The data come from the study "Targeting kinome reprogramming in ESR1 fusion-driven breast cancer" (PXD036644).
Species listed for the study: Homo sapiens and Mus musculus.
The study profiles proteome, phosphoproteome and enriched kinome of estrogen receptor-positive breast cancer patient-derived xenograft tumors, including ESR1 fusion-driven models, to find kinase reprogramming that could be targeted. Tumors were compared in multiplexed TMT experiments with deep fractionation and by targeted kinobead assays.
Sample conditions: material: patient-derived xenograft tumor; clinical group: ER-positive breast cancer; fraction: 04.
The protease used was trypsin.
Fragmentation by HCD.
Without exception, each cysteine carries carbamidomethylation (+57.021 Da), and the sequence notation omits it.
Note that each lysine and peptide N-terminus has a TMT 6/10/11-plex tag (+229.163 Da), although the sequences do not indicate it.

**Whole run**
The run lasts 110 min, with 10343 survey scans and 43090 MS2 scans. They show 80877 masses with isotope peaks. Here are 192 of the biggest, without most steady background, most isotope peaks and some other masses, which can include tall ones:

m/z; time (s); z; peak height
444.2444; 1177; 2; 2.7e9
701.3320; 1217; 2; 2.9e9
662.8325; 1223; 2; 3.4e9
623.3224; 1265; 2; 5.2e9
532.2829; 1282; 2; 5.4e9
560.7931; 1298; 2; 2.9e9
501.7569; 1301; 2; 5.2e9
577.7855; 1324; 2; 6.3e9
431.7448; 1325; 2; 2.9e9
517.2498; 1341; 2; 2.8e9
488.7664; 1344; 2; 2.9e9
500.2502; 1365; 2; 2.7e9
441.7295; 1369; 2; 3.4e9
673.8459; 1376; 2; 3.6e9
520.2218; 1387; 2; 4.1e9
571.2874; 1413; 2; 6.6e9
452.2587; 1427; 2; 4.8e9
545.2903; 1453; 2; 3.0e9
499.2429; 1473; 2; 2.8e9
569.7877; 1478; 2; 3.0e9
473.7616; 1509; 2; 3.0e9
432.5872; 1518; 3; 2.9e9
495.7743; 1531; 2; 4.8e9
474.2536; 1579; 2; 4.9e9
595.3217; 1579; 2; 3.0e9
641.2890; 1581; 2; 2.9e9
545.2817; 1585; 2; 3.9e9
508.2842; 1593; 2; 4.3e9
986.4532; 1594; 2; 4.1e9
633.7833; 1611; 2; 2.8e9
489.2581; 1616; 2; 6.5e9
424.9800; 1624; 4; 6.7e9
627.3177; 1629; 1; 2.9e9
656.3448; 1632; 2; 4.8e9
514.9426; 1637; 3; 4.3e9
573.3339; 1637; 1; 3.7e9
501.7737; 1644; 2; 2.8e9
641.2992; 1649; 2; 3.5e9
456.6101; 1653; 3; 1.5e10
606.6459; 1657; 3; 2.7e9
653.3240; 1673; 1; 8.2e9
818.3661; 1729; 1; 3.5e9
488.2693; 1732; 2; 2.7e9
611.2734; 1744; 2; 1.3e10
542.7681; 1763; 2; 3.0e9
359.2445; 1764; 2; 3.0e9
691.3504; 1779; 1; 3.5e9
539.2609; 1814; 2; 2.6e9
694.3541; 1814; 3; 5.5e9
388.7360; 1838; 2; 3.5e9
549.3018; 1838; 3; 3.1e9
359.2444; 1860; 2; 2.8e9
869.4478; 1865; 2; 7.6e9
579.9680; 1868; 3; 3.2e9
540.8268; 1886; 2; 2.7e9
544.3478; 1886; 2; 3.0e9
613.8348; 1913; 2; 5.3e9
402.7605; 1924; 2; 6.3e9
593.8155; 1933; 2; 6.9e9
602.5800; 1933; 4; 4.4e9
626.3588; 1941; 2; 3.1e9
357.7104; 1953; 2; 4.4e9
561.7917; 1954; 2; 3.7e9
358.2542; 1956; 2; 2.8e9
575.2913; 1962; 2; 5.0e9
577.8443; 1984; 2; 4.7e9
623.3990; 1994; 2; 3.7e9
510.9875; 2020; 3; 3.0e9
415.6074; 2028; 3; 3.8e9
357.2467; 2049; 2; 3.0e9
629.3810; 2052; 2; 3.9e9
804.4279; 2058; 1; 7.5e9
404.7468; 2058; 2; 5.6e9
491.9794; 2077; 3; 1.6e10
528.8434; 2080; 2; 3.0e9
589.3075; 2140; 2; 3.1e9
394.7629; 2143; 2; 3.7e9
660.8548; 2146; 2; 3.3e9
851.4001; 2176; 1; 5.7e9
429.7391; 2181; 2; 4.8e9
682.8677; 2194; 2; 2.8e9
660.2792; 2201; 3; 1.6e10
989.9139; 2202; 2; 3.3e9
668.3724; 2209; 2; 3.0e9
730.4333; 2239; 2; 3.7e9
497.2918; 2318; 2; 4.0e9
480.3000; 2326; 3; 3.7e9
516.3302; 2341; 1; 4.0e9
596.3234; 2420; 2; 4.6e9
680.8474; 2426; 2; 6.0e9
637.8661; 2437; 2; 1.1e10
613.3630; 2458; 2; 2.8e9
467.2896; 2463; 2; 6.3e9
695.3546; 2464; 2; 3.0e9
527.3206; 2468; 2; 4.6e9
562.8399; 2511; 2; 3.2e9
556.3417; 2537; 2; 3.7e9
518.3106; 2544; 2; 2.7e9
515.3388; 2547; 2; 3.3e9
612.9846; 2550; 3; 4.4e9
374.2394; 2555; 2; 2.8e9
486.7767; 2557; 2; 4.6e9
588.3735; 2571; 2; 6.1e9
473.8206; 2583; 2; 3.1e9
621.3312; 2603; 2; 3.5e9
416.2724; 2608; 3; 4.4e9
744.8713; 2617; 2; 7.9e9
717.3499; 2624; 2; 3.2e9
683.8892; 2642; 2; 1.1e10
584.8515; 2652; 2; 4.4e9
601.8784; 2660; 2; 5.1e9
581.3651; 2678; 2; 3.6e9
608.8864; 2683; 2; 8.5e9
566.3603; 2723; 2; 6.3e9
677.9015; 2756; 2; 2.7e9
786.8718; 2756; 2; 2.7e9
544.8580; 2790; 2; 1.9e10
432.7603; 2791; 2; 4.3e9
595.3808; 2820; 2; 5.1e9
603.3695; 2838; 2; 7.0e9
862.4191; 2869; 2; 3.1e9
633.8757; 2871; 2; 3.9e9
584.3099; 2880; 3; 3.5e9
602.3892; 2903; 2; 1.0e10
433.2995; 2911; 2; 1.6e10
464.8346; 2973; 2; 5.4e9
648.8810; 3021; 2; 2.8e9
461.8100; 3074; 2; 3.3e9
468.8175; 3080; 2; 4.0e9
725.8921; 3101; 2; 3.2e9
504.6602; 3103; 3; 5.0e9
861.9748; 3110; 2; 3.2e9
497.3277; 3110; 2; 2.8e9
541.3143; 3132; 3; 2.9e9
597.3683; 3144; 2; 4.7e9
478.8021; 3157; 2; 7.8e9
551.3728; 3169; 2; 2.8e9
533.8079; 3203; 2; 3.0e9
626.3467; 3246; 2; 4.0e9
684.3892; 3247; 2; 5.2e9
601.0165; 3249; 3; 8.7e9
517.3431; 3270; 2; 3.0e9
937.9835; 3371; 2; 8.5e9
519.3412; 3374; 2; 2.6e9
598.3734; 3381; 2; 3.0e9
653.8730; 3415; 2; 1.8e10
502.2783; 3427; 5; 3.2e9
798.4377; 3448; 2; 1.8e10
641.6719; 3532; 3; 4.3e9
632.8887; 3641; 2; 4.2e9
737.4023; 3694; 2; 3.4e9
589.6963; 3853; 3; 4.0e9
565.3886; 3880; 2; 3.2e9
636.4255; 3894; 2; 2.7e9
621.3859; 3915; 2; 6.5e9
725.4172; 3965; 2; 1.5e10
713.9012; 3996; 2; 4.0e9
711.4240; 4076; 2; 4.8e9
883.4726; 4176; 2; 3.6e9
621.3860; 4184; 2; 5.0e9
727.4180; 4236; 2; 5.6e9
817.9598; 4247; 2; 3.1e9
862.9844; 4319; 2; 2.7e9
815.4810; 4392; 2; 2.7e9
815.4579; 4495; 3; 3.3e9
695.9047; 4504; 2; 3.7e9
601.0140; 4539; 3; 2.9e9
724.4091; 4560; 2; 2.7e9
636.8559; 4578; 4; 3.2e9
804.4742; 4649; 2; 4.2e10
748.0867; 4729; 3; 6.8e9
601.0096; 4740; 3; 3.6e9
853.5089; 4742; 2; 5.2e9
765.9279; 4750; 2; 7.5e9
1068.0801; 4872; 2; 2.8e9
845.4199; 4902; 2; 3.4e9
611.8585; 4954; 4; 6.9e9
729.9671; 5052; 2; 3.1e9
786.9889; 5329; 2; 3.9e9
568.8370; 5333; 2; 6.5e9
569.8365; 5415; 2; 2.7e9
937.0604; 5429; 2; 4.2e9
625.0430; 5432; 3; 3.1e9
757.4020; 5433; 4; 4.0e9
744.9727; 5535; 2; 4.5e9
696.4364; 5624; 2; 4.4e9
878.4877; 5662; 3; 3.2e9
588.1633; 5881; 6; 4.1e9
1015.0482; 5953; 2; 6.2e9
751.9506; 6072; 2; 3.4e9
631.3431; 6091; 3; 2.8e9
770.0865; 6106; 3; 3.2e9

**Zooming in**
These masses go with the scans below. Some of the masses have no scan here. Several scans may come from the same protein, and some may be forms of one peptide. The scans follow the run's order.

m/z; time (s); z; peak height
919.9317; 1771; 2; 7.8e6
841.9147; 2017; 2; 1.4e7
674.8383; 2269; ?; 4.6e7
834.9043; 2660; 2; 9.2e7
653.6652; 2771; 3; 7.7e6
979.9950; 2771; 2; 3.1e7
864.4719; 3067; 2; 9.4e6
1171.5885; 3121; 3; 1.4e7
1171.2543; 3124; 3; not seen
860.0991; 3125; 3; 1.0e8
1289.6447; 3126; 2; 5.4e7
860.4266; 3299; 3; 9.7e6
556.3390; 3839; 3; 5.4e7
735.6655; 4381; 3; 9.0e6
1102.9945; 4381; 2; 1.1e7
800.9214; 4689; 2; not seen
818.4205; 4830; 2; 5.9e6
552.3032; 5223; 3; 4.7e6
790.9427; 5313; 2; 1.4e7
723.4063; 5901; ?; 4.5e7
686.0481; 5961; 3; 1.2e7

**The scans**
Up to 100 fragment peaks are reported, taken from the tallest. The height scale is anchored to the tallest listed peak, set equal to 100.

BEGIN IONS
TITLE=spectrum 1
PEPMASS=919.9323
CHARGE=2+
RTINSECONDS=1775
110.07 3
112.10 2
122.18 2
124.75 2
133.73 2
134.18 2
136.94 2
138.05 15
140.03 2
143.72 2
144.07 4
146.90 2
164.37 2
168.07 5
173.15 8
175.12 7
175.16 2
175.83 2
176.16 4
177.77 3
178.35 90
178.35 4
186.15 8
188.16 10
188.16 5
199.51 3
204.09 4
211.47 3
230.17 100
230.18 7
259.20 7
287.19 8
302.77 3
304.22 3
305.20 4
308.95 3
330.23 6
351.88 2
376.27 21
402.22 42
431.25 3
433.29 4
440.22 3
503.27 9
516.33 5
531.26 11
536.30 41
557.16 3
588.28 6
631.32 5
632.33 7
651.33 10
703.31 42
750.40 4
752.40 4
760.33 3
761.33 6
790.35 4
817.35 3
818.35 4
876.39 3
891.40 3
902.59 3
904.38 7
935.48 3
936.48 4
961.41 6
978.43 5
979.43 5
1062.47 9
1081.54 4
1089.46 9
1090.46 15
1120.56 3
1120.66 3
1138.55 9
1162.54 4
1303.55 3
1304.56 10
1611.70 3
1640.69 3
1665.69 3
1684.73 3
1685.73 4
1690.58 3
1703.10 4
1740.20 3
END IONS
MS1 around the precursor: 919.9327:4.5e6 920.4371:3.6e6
Proposed peptide: GDEGDGGSGQVDCK (confidence 0.99)
Source protein: Cullin-7 (CUL7, Q14999, Homo sapiens)
Explained peaks: whole tag at 230.17, a1 at 259.20, b1 at 287.19, y1 at 376.27, b2 at 402.22, a3 at 503.27, b3 at 531.26, y2 at 536.30, b4 at 588.28, y3 at 651.33, b5 at 703.31, y4 at 750.40, b6 at 760.33, b7 at 817.35, a8 at 876.39, b8 at 904.38, y6 at 935.48, y6+i at 936.48, b9 at 961.41, b10 at 1089.46, b12 at 1303.55

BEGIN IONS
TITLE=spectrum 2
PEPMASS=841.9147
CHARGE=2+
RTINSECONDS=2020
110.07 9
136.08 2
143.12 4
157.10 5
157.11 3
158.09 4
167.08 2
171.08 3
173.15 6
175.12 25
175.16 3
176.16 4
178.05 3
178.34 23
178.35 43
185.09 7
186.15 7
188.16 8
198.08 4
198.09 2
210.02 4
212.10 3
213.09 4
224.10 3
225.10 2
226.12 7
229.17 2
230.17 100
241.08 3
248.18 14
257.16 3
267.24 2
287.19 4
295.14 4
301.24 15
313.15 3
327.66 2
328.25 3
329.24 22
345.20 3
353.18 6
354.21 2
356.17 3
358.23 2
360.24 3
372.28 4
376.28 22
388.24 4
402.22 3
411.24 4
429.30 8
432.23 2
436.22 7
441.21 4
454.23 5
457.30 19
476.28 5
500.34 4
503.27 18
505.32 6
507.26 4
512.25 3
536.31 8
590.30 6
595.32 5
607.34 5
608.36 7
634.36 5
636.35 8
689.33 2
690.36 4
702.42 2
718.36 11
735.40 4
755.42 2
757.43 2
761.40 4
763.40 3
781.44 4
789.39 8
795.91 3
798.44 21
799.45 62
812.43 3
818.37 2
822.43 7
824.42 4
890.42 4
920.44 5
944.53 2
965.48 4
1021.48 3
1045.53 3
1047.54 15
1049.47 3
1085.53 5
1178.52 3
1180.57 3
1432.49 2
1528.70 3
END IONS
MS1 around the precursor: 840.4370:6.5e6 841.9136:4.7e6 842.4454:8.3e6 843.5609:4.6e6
Proposed peptide: GTDSQAMEEEK (confidence 0.90)
Source protein: Peptidyl-prolyl cis-trans isomerase FKBP5 (FKBP5, Q13451, Homo sapiens)
Explained peaks: whole tag at 230.17, b1 at 287.19, a2 at 360.24, y1 at 376.28, b2 at 388.24, b3 at 503.27, y2 at 505.32, b4 at 590.30, y3 at 634.36, a5 at 690.36, b5 at 718.36, a6 at 761.40, y4 at 763.40, b6 at 789.39, b7 at 920.44, y6 at 965.48, a8 at 1021.48, b8 at 1049.47, b9 at 1178.52, y8 at 1180.57

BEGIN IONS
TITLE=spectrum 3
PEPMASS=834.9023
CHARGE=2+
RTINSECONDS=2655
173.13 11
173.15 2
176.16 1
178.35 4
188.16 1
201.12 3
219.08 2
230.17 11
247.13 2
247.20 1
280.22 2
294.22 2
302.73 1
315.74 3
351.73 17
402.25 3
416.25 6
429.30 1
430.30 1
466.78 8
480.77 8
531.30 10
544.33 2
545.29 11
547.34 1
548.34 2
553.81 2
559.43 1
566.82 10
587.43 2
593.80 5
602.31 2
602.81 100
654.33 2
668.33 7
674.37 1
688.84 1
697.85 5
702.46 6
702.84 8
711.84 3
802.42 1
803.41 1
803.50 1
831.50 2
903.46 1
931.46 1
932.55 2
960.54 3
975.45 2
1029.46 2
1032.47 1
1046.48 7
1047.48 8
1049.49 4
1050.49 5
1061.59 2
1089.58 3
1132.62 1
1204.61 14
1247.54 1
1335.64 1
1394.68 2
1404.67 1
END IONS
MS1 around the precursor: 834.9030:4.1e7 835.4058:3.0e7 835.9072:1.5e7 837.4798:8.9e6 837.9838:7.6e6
Proposed peptide: KDEEEDMSLD (confidence 0.99)
Source protein: Proteasomal ubiquitin receptor ADRM1 (ADRM1, Q16186, Homo sapiens)
Explained peaks: int. SL-CO at 173.13, int. SL at 201.12, int. MS at 219.08, whole tag at 230.17, y2 at 247.13, b5^2 at 545.29, a1 at 559.43, b1 at 587.43, b6-H2O^2 at 593.80, b6^2 at 602.81, b7^2 at 668.33, b2 at 702.46, b8-H2O^2 at 702.84, b8^2 at 711.84, a3 at 803.50, b3 at 831.50, a4 at 932.55, b4 at 960.54, a5 at 1061.59, b5 at 1089.58, b6 at 1204.61, b7 at 1335.64, b8-H2O at 1404.67

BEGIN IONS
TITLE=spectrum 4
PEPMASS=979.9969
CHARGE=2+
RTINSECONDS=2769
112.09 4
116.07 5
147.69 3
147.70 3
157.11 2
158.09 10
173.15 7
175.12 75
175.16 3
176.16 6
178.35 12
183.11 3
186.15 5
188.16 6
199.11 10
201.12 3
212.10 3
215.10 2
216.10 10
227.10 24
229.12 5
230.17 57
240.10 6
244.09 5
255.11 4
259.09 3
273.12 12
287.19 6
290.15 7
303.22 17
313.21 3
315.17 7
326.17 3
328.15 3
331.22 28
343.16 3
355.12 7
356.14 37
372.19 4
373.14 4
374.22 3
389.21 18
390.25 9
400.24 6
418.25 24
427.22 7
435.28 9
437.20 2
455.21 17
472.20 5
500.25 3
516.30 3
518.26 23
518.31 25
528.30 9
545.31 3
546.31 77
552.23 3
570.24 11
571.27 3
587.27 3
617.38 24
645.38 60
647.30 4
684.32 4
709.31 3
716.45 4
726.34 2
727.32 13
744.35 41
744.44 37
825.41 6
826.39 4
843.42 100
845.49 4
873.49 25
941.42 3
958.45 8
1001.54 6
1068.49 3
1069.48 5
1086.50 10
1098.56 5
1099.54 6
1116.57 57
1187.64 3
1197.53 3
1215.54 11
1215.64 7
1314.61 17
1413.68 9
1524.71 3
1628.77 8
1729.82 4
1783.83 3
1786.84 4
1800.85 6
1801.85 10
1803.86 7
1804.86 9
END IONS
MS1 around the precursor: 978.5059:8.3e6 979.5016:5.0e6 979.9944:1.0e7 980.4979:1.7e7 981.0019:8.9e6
Proposed peptide: TSQVVEQDVPEEVDR (confidence 0.99)
Source protein: Zinc fingers and homeoboxes protein 2 (ZHX2, Q9Y6X8, Homo sapiens)
Explained peaks: imm R-NH3 at 112.09, y1-H2O at 157.11, y1-NH3 at 158.09, y1 at 175.12, int. PE-CO at 199.11, int. VE-CO at 201.12, int. DV at 215.10, int. SQ at 216.10, int. PE at 227.10, int. VE at 229.12, whole tag at 230.17, int. QD at 244.09, int. EE at 259.09, y2-NH3 at 273.12, y2 at 290.15, a1 at 303.22, int. SQV at 315.17, int. VPE at 326.17, b1 at 331.22, int. QDV at 343.16, int. EQD-H2O at 355.12, int. PEE at 356.14, y3-NH3 at 372.19, int. EQD at 373.14, y3 at 389.21, a2 at 390.25, b2-H2O at 400.24, b2 at 418.25, int. VPEE at 455.21, int. VEQD at 472.20, y4-H2O at 500.25, y4 at 518.26, a3 at 518.31, b3-H2O at 528.30, b3 at 546.31, int. PEEVD at 570.24, a4 at 617.38, b4 at 645.38, y5 at 647.30, a5 at 716.45, y6-H2O at 726.34, y6-NH3 at 727.32, y6 at 744.35, b5 at 744.44, y7-H2O at 825.41, y7-NH3 at 826.39, y7 at 843.42, a6 at 845.49, b6 at 873.49, y8-NH3 at 941.42, y8 at 958.45, b7 at 1001.54, y9-H2O at 1068.49, y9-NH3 at 1069.48, y9 at 1086.50, b8-H2O at 1098.56, b8-NH3 at 1099.54, b8 at 1116.57, a9 at 1187.64, y10-H2O at 1197.53, y10 at 1215.54, b9 at 1215.64, y11 at 1314.61, y12 at 1413.68, y13-NH3 at 1524.71, y14 at 1628.77

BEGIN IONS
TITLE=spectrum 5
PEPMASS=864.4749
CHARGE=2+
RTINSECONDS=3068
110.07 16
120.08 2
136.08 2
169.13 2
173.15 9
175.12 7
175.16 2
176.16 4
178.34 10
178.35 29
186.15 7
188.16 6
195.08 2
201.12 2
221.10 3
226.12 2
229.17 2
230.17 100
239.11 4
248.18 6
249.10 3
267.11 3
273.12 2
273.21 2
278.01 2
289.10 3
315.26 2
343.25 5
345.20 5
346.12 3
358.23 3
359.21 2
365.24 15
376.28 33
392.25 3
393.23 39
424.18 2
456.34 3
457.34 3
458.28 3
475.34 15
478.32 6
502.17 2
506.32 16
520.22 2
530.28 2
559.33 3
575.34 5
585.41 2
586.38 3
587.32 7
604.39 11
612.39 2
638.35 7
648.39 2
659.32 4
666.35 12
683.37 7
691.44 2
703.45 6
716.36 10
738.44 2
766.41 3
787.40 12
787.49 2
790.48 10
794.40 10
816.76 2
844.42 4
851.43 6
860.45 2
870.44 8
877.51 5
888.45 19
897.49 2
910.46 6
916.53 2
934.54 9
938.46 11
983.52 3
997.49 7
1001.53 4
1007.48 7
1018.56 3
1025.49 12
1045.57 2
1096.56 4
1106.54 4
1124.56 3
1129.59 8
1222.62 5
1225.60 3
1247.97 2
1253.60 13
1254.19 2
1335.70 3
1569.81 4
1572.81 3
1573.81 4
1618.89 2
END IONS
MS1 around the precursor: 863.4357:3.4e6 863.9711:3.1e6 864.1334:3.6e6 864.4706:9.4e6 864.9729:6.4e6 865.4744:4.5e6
Proposed peptide: YLCQGSSVEVK (confidence 0.99)
Source protein: Cullin-7 (CUL7, Q14999, Homo sapiens)
Explained peaks: imm Y at 136.08, whole tag at 230.17, int. QGS at 273.12, int. CQG at 346.12, a1 at 365.24, y1 at 376.28, b1 at 393.23, y2 at 475.34, a2 at 478.32, b2 at 506.32, y3-H2O at 586.38, y3 at 604.39, a3 at 638.35, b3 at 666.35, y4 at 703.45, a4 at 766.41, y5 at 790.48, b4 at 794.40, b5 at 851.43, y6 at 877.51, a6 at 910.46, y7-H2O at 916.53, y7 at 934.54, b6 at 938.46, a7 at 997.49, b7-H2O at 1007.48, b7 at 1025.49, y8-NH3 at 1045.57, a8 at 1096.56, b8-H2O at 1106.54, b8 at 1124.56, y9 at 1222.62, a9 at 1225.60, b9 at 1253.60, y10 at 1335.70

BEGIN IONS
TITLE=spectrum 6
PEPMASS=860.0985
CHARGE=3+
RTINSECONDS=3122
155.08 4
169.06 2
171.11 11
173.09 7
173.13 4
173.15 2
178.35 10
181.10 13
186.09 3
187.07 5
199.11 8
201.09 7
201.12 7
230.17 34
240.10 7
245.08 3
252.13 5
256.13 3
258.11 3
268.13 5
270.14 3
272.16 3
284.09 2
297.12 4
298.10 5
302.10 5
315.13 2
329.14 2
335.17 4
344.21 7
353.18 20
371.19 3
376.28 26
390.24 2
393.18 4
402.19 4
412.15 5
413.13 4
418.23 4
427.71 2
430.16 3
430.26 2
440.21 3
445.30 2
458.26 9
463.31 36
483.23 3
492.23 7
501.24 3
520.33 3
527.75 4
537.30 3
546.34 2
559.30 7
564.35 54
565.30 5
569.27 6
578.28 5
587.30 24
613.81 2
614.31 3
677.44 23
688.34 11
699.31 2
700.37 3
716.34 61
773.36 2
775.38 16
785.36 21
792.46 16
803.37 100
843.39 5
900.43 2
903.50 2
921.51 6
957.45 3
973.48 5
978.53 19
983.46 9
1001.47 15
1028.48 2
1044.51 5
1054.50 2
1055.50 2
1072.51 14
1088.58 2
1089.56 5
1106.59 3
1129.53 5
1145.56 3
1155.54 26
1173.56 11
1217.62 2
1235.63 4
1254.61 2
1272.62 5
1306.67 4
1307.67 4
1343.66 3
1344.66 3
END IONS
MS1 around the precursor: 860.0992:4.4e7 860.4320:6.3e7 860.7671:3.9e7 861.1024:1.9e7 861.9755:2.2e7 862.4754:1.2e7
Proposed peptide: NNEESPTATVAEQGEDITSK (confidence 0.99)
Source protein: Peptidyl-prolyl cis-trans isomerase FKBP5 (FKBP5, Q13451, Homo sapiens)
Explained peaks: int. TA-H2O at 155.08, int. GE-H2O at 169.06, int. VA at 171.11, int. TA at 173.09, int. TV-CO at 173.13, int. PT-H2O at 181.10, int. QG at 186.09, int. GE at 187.07, int. PT at 199.11, int. AE at 201.09, int. TV at 201.12, whole tag at 230.17, int. EQ-H2O at 240.10, int. ED at 245.08, int. PTA-H2O at 252.13, int. EQ at 258.11, int. PTA at 270.14, int. ATV at 272.16, int. GED-H2O at 284.09, int. EQG-H2O at 297.12, int. GED at 302.10, int. EQG at 315.13, int. AEQ at 329.14, b1 at 344.21, int. PTAT at 371.19, y1 at 376.28, int. QGED at 430.16, a2 at 430.26, y2-H2O at 445.30, b2 at 458.26, y2 at 463.31, y3-H2O at 546.34, a3 at 559.30, y3 at 564.35, b3 at 587.30, y4 at 677.44, a4 at 688.34, b4-NH3 at 699.31, b4 at 716.34, a5 at 775.38, b5-H2O at 785.36, y5 at 792.46, b5 at 803.37, b6 at 900.43, y6-H2O at 903.50, y6 at 921.51, a7 at 973.48, y7 at 978.53, b7-H2O at 983.46, b7 at 1001.47, a8 at 1044.51, b8-H2O at 1054.50, b8-H2O+i at 1055.50, b8 at 1072.51, y8-H2O at 1088.58, y8-NH3 at 1089.56, y8 at 1106.59, a9 at 1145.56, b9-H2O at 1155.54, b9 at 1173.56, y9-H2O at 1217.62, y9 at 1235.63, b10-H2O at 1254.61, b10 at 1272.62, y10 at 1306.67, y10+i at 1307.67, b11 at 1343.66, b11+i at 1344.66

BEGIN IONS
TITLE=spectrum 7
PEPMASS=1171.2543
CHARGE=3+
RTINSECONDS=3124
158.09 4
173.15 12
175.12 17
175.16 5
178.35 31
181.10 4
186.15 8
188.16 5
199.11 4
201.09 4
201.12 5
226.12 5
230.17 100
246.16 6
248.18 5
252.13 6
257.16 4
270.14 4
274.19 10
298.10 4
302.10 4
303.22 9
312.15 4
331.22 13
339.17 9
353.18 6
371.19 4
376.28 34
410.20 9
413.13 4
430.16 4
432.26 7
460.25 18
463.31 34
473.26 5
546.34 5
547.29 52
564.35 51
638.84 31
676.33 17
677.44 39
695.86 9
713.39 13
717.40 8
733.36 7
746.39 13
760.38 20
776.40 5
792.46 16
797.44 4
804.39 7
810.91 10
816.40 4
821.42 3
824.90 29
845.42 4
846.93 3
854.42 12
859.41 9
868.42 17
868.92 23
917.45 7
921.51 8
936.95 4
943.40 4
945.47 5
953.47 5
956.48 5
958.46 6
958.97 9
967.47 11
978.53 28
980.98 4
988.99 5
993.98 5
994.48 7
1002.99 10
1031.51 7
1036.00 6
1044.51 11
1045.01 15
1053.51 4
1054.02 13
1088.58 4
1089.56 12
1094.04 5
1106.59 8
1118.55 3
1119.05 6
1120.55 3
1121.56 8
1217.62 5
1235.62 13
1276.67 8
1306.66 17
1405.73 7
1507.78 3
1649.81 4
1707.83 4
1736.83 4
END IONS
Proposed peptide: TTDEGAKN(deam)NEESPTATVAEQGEDITSK isolated at M+1 (confidence 0.90)
Source protein: Peptidyl-prolyl cis-trans isomerase FKBP5 (FKBP5, Q13451, Homo sapiens)
Explained peaks: int. PT-H2O at 181.10, int. PT at 199.11, int. AE at 201.09, int. TV at 201.12, whole tag at 230.17, int. PTA-H2O at 252.13, int. PTA at 270.14, int. DEG at 302.10, a1 at 303.22, b1 at 331.22, int. PTAT at 371.19, y1 at 376.28, int. QGED at 430.16, b2 at 432.26, y2 at 463.31, y3-H2O at 546.34, b3 at 547.29, y3 at 564.35, b8^2 at 638.84, b4 at 676.33, y4 at 677.44, b9^2 at 695.86, b5 at 733.36, b10^2 at 760.38, a6 at 776.40, y5 at 792.46, b6 at 804.39, b11^2 at 824.90, b12-H2O^2 at 859.41, b12^2 at 868.42, b12^2+i at 868.92, y6 at 921.51, b14-H2O^2 at 958.46, b14-NH3^2 at 958.97, b14^2 at 967.47, y7 at 978.53, b15-H2O^2 at 993.98, b15-NH3^2 at 994.48, b15^2 at 1002.99, b16-H2O^2 at 1044.51, b16-NH3^2 at 1045.01, b16^2 at 1053.51, b16^2+i at 1054.02, y8-H2O at 1088.58, y8-NH3 at 1089.56, b17-H2O^2 at 1094.04, y8 at 1106.59, y9-H2O at 1217.62, y9 at 1235.62, b8 at 1276.67, y10 at 1306.66, y11 at 1405.73

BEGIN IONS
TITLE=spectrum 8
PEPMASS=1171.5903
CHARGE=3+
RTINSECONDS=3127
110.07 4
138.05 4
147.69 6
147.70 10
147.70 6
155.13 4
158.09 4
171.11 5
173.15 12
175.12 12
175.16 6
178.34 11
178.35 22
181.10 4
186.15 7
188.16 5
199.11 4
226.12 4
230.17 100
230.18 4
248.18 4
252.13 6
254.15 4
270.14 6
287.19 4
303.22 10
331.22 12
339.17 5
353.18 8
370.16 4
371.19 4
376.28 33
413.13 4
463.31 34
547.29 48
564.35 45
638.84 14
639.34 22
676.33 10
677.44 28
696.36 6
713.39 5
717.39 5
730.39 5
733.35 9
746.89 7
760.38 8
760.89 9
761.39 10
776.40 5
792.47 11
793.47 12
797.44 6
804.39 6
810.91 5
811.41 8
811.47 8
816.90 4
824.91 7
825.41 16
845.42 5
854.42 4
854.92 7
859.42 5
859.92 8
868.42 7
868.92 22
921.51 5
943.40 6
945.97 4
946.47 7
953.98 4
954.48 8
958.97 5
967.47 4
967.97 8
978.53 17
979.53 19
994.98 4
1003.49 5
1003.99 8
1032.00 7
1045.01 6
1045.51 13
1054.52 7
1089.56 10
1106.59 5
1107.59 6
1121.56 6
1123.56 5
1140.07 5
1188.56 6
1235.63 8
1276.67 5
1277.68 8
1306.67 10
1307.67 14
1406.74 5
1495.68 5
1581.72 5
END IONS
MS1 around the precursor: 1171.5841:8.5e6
Proposed peptide: TTDEGAKN(deam)NEESPTATVAEQGEDITSK isolated at M+2 (confidence 0.90)
Source protein: Peptidyl-prolyl cis-trans isomerase FKBP5 (FKBP5, Q13451, Homo sapiens)
Explained peaks: whole tag at 230.17, int. PTA-H2O at 252.13, int. PTA at 270.14, a1 at 303.22, b1 at 331.22, int. PTAT at 371.19, y1 at 376.28, y2 at 463.31, b3 at 547.29, y3 at 564.35, b8^2 at 638.84, b8^2+i at 639.34, b4 at 676.33, y4 at 677.44, b5 at 733.35, b10^2 at 760.38, b10^2+i at 760.89, b10^2+2i at 761.39, a6 at 776.40, y5 at 792.47, y5+i at 793.47, b6 at 804.39, b11^2 at 824.91, b11^2+i at 825.41, b12-H2O^2 at 859.42, b12-NH3^2 at 859.92, b12^2 at 868.42, b12^2+i at 868.92, y6 at 921.51, b14^2 at 967.47, b14^2+i at 967.97, y7 at 978.53, y7+i at 979.53, b16-NH3^2 at 1045.01, b16-NH3^2+i at 1045.51, y8-NH3 at 1089.56, y8 at 1106.59, y8+i at 1107.59, y9 at 1235.63, b8 at 1276.67, y10 at 1306.67, y10+i at 1307.67

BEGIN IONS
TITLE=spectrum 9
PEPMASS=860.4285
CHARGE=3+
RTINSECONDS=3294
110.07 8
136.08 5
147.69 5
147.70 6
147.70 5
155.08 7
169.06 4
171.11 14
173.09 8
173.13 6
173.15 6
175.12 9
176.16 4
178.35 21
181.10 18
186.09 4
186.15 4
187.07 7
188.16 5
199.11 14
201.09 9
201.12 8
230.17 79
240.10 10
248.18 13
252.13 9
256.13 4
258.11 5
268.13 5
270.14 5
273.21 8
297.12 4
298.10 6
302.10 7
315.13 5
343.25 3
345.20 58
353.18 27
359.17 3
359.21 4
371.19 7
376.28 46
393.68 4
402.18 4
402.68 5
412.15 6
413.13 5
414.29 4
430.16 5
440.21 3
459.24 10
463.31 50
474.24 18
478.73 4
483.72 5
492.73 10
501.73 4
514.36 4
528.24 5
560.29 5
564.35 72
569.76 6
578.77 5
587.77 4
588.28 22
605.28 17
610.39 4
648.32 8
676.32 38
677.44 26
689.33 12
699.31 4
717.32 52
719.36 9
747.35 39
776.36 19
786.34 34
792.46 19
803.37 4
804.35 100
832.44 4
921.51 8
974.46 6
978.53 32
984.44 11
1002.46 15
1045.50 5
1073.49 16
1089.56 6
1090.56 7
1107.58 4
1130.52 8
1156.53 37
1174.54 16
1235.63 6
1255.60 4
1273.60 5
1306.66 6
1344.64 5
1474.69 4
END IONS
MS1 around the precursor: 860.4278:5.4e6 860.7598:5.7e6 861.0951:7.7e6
Compared with scan 6, this peptide measures about 0.99 Da heavier. Shared peaks include that scan's y2, y3, y4, y5, y6, y7, y9 and y10. Shifted by that mass: that scan's b1 to 345.20, b2 to 459.24, b3 to 588.28, b4 to 717.32, b5 to 804.35.
Proposed peptide: N(deam)NEESPTATVAEQGEDITSK (confidence 0.98)
Source protein: Peptidyl-prolyl cis-trans isomerase FKBP5 (FKBP5, Q13451, Homo sapiens)
Explained peaks: int. TA-H2O at 155.08, int. GE-H2O at 169.06, int. VA at 171.11, int. TA at 173.09, int. TV-CO at 173.13, int. PT-H2O at 181.10, int. QG at 186.09, int. GE at 187.07, int. PT at 199.11, int. AE at 201.09, int. TV at 201.12, whole tag at 230.17, int. EQ-H2O at 240.10, int. PTA-H2O at 252.13, int. EQ at 258.11, int. PTA at 270.14, int. EQG-H2O at 297.12, int. GED at 302.10, int. EQG at 315.13, b1 at 345.20, int. PTAT at 371.19, y1 at 376.28, int. QGED at 430.16, b2 at 459.24, y2 at 463.31, a3 at 560.29, y3 at 564.35, b3 at 588.28, y4 at 677.44, a4 at 689.33, b4-H2O at 699.31, b4 at 717.32, a5 at 776.36, b5-H2O at 786.34, y5 at 792.46, b5 at 804.35, y6 at 921.51, a7 at 974.46, y7 at 978.53, b7-H2O at 984.44, b7 at 1002.46, a8 at 1045.50, b8 at 1073.49, y8-NH3 at 1089.56, y8-NH3+i at 1090.56, b9-H2O at 1156.53, b9 at 1174.54, y9 at 1235.63, b10-H2O at 1255.60, b10 at 1273.60, y10 at 1306.66, b11 at 1344.64

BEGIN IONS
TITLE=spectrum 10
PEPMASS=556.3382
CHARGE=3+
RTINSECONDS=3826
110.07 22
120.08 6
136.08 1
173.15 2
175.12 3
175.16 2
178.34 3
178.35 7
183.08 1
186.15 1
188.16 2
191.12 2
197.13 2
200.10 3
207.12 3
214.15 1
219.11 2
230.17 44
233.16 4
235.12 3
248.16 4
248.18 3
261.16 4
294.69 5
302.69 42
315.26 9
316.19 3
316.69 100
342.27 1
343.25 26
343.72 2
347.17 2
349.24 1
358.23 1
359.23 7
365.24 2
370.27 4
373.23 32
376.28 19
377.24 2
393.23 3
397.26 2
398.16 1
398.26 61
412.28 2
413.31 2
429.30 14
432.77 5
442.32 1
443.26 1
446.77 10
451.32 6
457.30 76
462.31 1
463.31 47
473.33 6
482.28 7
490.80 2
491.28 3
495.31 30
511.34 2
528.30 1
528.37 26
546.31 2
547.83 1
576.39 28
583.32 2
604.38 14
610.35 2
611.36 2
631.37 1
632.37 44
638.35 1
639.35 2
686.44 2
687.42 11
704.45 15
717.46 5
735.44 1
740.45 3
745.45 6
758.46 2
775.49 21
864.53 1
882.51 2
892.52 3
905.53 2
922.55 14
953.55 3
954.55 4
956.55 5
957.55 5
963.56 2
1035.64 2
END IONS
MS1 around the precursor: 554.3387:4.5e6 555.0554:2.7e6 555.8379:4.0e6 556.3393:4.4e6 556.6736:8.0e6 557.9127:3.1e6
Proposed peptide: PAPHLFAQLSK (confidence 0.99)
Source protein: CCR4-NOT transcription complex subunit 1 (Cnot1, Q6ZQ08, Mus musculus)
Explained peaks: imm H at 110.07, imm F at 120.08, int. FA-CO at 191.12, int. AQ at 200.10, int. PH-CO at 207.12, int. FA at 219.11, whole tag at 230.17, int. LF-CO at 233.16, int. PH at 235.12, int. LF at 261.16, b4^2 at 316.69, y4-H2O^2 at 343.72, int. FAQ at 347.17, a2 at 370.27, b5^2 at 373.23, y1 at 376.28, b2 at 398.26, b6^2 at 446.77, y2 at 463.31, b7^2 at 482.28, b3 at 495.31, b8^2 at 546.31, y3 at 576.39, a4 at 604.38, b4 at 632.37, y4-H2O at 686.44, y4-NH3 at 687.42, y4 at 704.45, a5 at 717.46, b5 at 745.45, y5-NH3 at 758.46, y5 at 775.49, a6 at 864.53, b6 at 892.52, y6-NH3 at 905.53, y6 at 922.55, b7 at 963.56, y7 at 1035.64

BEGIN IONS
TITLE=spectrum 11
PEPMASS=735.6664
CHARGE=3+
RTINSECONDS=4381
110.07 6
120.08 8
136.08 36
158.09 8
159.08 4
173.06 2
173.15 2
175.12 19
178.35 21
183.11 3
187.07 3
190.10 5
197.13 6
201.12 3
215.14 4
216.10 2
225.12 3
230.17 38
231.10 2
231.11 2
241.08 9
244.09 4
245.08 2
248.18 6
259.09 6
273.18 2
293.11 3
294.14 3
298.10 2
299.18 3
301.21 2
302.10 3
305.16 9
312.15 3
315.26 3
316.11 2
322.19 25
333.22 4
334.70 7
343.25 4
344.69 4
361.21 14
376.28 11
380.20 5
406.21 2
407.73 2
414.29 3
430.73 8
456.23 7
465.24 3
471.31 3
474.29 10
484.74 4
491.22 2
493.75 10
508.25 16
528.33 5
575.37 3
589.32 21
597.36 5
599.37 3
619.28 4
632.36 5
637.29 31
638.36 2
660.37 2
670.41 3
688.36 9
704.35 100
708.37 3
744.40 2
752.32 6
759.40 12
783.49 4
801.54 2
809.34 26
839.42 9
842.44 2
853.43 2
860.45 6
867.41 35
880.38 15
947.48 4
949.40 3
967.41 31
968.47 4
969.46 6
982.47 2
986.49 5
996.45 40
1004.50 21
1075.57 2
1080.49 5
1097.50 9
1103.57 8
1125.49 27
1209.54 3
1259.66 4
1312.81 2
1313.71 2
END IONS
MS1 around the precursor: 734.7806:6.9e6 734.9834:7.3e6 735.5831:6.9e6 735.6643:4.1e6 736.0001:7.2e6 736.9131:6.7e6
Proposed peptide: MLDDYEEISAGDEGEFR (confidence 0.99)
Source protein: Cullin-7 (CUL7, Q14999, Homo sapiens) (or a close relative)
Explained peaks: imm F at 120.08, imm Y at 136.08, y1-NH3 at 158.09, int. SA at 159.08, int. GD at 173.06, y1 at 175.12, int. IS-H2O at 183.11, int. EG at 187.07, int. IS at 201.12, int. SAG at 216.10, whole tag at 230.17, int. EE-CO at 231.10, int. EE-H2O at 241.08, int. AGD at 244.09, int. DE at 245.08, int. EE at 259.09, int. YE at 293.11, int. EGE-H2O at 298.10, int. GDE at 302.10, y2-NH3 at 305.16, int. EGE at 316.11, y2 at 322.19, a1 at 333.22, b1 at 361.21, b2 at 474.29, y4-NH3 at 491.22, y4 at 508.25, b3 at 589.32, y5-H2O at 619.28, y5 at 637.29, b4 at 704.35, y6 at 752.32, y7 at 809.34, a5 at 839.42, b5 at 867.41, y8 at 880.38, y9-H2O at 949.40, y9 at 967.41, b6 at 996.45, y10 at 1080.49, a7 at 1097.50, b7 at 1125.49, y11 at 1209.54

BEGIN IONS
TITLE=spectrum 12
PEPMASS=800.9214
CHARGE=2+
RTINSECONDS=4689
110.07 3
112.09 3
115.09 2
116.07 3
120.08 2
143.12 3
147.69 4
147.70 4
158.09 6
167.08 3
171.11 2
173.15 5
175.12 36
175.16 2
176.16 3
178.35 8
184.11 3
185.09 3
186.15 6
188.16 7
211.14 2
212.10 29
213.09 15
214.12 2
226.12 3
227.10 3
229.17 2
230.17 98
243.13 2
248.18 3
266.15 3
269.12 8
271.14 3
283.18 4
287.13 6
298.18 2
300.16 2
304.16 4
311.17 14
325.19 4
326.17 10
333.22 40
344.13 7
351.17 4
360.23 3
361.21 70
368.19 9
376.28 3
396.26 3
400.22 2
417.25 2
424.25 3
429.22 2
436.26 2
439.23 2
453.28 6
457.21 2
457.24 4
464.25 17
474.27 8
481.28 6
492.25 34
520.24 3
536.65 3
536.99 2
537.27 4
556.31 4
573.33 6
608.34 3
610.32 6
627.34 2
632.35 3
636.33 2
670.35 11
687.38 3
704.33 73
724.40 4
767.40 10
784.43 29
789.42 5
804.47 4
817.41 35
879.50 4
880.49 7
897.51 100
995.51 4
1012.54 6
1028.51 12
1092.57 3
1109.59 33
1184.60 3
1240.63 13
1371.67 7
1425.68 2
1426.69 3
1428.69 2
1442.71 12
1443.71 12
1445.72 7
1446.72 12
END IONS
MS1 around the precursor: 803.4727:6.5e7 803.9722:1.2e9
Proposed peptide: MMPDLPNVGLER (confidence 0.99)
Source protein: Elongator complex protein 3 (ELP3, Q9H9T3, Homo sapiens)
Explained peaks: imm R-NH3 at 112.09, int. GL-CO at 143.12, y1-NH3 at 158.09, int. GL at 171.11, y1 at 175.12, int. PN-CO at 184.11, int. PD-CO at 185.09, int. LP at 211.14, int. PN at 212.10, int. PD at 213.09, int. NV at 214.12, whole tag at 230.17, int. LE at 243.13, int. NVG at 271.14, y2-NH3 at 287.13, int. GLE at 300.16, y2 at 304.16, int. PNV at 311.17, int. LPN at 325.19, int. PDL at 326.17, a1 at 333.22, int. MPD at 344.13, b1 at 361.21, int. PNVG at 368.19, y3-NH3 at 400.22, y3 at 417.25, int. LPNV at 424.25, int. MPDL at 457.21, y4-NH3 at 457.24, a2 at 464.25, y4 at 474.27, int. PNVGL at 481.28, b2 at 492.25, int. PDLPN at 537.27, y5-NH3 at 556.31, y5 at 573.33, int. PNVGLE at 610.32, int. PDLPNV at 636.33, y6-NH3 at 670.35, y6 at 687.38, b4 at 704.33, y7-NH3 at 767.40, y7 at 784.43, a5 at 789.42, b5 at 817.41, y8-H2O at 879.50, y8-NH3 at 880.49, y8 at 897.51, y9-NH3 at 995.51, y9 at 1012.54, b7 at 1028.51, y10-NH3 at 1092.57, y10 at 1109.59, b9 at 1184.60, y11 at 1240.63

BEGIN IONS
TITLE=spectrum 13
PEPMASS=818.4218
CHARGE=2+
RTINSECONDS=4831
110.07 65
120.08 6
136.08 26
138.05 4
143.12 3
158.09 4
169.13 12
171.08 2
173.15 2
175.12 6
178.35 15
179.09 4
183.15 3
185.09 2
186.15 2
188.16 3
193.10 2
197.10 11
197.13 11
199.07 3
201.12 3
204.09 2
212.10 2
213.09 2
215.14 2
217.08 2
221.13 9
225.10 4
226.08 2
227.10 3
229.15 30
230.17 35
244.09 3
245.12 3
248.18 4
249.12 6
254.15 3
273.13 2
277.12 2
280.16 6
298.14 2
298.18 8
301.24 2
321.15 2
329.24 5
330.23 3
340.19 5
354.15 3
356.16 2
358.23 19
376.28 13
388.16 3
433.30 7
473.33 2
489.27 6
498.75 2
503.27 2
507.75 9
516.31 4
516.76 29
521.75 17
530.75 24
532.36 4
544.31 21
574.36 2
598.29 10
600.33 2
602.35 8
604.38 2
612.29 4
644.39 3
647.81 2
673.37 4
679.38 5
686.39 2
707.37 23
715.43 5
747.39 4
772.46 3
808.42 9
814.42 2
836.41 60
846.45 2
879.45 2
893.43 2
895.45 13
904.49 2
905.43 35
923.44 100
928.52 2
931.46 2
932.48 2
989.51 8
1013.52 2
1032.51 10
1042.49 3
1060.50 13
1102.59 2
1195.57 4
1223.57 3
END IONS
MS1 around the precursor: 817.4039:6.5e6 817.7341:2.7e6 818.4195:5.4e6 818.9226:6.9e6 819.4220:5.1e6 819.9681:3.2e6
Proposed peptide: QWYESHYALPL (confidence 0.99)
Source protein: Small ribosomal subunit protein eS8 (RPS8, P62241, Homo sapiens)
Explained peaks: imm H at 110.07, imm Y at 136.08, int. SH-CO at 197.10, int. ES-H2O at 199.07, int. ES at 217.08, int. SH at 225.10, y2 at 229.15, whole tag at 230.17, a1 at 330.23, b1 at 358.23, int. SHY at 388.16, a2 at 516.31, b6-H2O^2 at 521.75, b6^2 at 530.75, b2 at 544.31, b7^2 at 612.29, b8^2 at 647.81, a3 at 679.38, b3 at 707.37, a4 at 808.42, b4 at 836.41, a5 at 895.45, b5-H2O at 905.43, b5 at 923.44, a6 at 1032.51, b6-H2O at 1042.49, b6 at 1060.50, a7 at 1195.57, b7 at 1223.57

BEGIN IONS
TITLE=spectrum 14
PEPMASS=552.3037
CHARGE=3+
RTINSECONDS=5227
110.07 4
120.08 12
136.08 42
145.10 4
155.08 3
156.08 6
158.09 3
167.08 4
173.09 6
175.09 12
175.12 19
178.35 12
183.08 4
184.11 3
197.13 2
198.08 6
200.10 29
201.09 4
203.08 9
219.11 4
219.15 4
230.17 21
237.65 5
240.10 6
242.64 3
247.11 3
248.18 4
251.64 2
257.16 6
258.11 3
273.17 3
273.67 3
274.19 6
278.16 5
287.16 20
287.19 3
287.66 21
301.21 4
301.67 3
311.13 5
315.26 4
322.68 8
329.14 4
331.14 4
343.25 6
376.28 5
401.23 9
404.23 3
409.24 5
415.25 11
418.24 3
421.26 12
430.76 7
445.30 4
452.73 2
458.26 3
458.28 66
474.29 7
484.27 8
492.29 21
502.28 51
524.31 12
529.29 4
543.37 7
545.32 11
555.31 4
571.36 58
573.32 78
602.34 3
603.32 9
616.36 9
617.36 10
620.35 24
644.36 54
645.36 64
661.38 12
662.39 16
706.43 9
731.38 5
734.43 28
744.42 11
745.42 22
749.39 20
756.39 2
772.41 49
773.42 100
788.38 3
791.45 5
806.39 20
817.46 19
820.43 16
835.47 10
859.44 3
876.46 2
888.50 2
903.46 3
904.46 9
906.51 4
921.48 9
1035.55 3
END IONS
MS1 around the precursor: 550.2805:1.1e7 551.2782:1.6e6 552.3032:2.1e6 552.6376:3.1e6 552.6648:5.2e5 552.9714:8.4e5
Proposed peptide: LDLYTAEQAFVR (confidence 0.99)
Source protein: WD repeat-containing protein 35 (WDR35, Q9P2L0, Homo sapiens)
Explained peaks: imm F at 120.08, imm Y at 136.08, y1-NH3 at 158.09, y1 at 175.12, whole tag at 230.17, y2-NH3 at 257.16, y2 at 274.19, int. AEQ-H2O at 311.13, a1 at 315.26, int. AEQ at 329.14, b1 at 343.25, y3-NH3 at 404.23, y3 at 421.26, y8-NH3^2 at 452.73, b2 at 458.28, y4 at 492.29, a3 at 543.37, b3 at 571.36, y5-NH3 at 603.32, y5 at 620.35, a4 at 706.43, y6-H2O at 731.38, b4 at 734.43, y6 at 749.39, b5-H2O at 817.46, y7 at 820.43, b5 at 835.47, b6-H2O at 888.50, y8-H2O at 903.46, y8-NH3 at 904.46, b6 at 906.51, y8 at 921.48, b7 at 1035.55

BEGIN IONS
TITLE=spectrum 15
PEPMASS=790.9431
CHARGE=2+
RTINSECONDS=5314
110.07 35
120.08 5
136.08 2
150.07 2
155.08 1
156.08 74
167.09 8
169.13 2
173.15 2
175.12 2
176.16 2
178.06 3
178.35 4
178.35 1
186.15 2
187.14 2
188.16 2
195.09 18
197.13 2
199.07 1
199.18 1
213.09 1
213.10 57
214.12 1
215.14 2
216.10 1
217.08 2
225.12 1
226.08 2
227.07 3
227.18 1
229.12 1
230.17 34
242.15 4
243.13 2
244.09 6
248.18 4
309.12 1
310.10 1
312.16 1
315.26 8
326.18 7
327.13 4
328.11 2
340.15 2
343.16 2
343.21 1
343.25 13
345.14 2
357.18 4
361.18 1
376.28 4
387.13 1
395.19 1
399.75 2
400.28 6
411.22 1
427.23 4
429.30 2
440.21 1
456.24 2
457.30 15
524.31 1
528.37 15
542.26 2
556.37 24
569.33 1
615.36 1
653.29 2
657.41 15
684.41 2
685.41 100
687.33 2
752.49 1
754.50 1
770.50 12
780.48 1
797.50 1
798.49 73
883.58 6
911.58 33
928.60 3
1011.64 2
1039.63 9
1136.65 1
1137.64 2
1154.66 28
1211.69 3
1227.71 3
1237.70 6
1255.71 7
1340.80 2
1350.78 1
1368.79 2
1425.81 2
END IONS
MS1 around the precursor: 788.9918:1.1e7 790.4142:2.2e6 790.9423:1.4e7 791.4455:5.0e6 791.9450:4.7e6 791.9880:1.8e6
Proposed peptide: LGGVELLQDTLGH (confidence 0.99)
Source protein: Zinc fingers and homeoboxes protein 2 (ZHX2, Q9Y6X8, Homo sapiens)
Explained peaks: imm H at 110.07, y1 at 156.08, int. TL-CO at 187.14, y2-H2O at 195.09, int. TL-H2O at 197.13, int. DT-H2O at 199.07, int. LL-CO at 199.18, y2 at 213.10, int. GGV at 214.12, int. TL at 215.14, int. QD-CO at 216.10, int. DT at 217.08, int. EL-H2O at 225.12, int. LL at 227.18, int. VE at 229.12, whole tag at 230.17, int. LQ at 242.15, int. EL at 243.13, int. QD at 244.09, a1 at 315.26, y3 at 326.18, int. QDT-H2O at 327.13, int. GGVE at 343.16, b1 at 343.25, int. QDT at 345.14, int. LQD at 357.18, b2 at 400.28, y4 at 427.23, a3 at 429.30, b3 at 457.30, a4 at 528.37, y5 at 542.26, b4 at 556.37, y6-NH3 at 653.29, a5 at 657.41, b5 at 685.41, a6 at 770.50, b6-H2O at 780.48, b6 at 798.49, a7 at 883.58, b7 at 911.58, a8 at 1011.64, b8 at 1039.63, b9-H2O at 1136.65, b9-NH3 at 1137.64, b9 at 1154.66, a10 at 1227.71, b10-H2O at 1237.70, b10 at 1255.71, a11 at 1340.80, b11-H2O at 1350.78, b11 at 1368.79, b12 at 1425.81

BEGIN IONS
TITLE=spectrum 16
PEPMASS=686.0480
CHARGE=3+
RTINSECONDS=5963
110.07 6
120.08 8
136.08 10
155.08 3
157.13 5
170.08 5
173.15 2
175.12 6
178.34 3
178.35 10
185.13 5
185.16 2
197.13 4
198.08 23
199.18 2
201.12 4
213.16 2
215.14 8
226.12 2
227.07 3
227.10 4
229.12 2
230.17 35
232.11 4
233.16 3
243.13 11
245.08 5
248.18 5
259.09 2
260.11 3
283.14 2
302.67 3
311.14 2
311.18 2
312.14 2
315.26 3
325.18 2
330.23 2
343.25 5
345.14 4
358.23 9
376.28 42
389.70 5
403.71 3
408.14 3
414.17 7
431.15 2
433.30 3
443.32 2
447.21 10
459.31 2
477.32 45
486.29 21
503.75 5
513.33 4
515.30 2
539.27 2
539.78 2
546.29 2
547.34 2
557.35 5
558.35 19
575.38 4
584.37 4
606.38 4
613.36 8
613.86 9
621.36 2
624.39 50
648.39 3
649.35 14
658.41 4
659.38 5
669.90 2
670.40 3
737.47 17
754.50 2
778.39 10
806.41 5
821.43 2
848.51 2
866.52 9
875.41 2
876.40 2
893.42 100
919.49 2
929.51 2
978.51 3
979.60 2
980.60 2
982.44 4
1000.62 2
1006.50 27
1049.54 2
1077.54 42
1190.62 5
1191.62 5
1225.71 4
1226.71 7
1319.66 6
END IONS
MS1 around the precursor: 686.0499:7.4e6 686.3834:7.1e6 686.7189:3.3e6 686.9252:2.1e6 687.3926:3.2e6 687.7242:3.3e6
Proposed peptide: QQYEDLALEIFTK (confidence 0.99)
Source protein: WD repeat-containing protein 35 (WDR35, Q9P2L0, Homo sapiens)
Explained peaks: imm F at 120.08, imm Y at 136.08, int. LA-CO at 157.13, int. LA at 185.13, int. DL-CO at 201.12, int. LE-CO at 215.14, int. ED-H2O at 227.07, int. DL at 229.12, whole tag at 230.17, int. LE at 243.13, int. ED at 245.08, a1 at 330.23, b1 at 358.23, y1 at 376.28, int. YED at 408.14, y2-H2O at 459.31, y2 at 477.32, b2 at 486.29, y3-H2O at 606.38, a3 at 621.36, y3 at 624.39, b3 at 649.35, y4 at 737.47, b4 at 778.39, y5-H2O at 848.51, y5 at 866.52, b5-H2O at 875.41, b5-NH3 at 876.40, b5 at 893.42, a6 at 978.51, y6 at 979.60, y6+i at 980.60, b6 at 1006.50, a7 at 1049.54, b7 at 1077.54, b8 at 1190.62, b8+i at 1191.62, b9 at 1319.66

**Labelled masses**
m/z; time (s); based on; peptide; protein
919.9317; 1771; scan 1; GDEGDGGSGQVDCK; CUL7
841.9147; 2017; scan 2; GTDSQAMEEEK; FKBP5
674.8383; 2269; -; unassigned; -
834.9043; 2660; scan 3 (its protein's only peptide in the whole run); KDEEEDMSLD; ADRM1 (rests on one peptide)
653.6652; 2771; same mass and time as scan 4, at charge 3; TSQVVEQDVPEEVDR; ZHX2
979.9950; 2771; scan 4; TSQVVEQDVPEEVDR; ZHX2
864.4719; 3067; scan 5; YLCQGSSVEVK; CUL7
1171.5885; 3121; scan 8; TTDEGAKN(deam)NEESPTATVAEQGEDITSK isolated at M+2; FKBP5
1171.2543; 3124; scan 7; TTDEGAKN(deam)NEESPTATVAEQGEDITSK isolated at M+1; FKBP5
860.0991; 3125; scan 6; NNEESPTATVAEQGEDITSK; FKBP5
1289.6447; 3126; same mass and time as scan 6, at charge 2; NNEESPTATVAEQGEDITSK; FKBP5
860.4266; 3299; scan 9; N(deam)NEESPTATVAEQGEDITSK; FKBP5
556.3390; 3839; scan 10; PAPHLFAQLSK; Cnot1
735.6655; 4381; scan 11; MLDDYEEISAGDEGEFR; CUL7 (or a close relative)
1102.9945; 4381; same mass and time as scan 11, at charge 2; MLDDYEEISAGDEGEFR; CUL7 (or a close relative)
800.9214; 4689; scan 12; MMPDLPNVGLER; ELP3
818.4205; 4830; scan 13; QWYESHYALPL; RPS8
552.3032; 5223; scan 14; LDLYTAEQAFVR; WDR35
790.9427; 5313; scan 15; LGGVELLQDTLGH; ZHX2
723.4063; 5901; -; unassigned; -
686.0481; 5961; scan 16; QQYEDLALEIFTK; WDR35

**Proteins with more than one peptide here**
- Scans 1, 5 and 11: 3 peptides of Cullin-7 (CUL7, Q14999, Homo sapiens). These scans cover residues 48-61, 385-401 and 826-836 of its 1698 residues. 1 of the peptides could also come from a close relative.
- Scans 2, 6, 7, 8 and 9: 3 peptides of Peptidyl-prolyl cis-trans isomerase FKBP5 (FKBP5, Q13451, Homo sapiens). These scans cover residues 2-28 and 442-452 of its 457 residues.
- Scans 4 and 15: 2 peptides of Zinc fingers and homeoboxes protein 2 (ZHX2, Q9Y6X8, Homo sapiens). These scans cover residues 15-29 and 229-241 of its 837 residues.
- Scans 14 and 16: 2 peptides of WD repeat-containing protein 35 (WDR35, Q9P2L0, Homo sapiens). These scans cover residues 710-721 and 1103-1115 of its 1181 residues.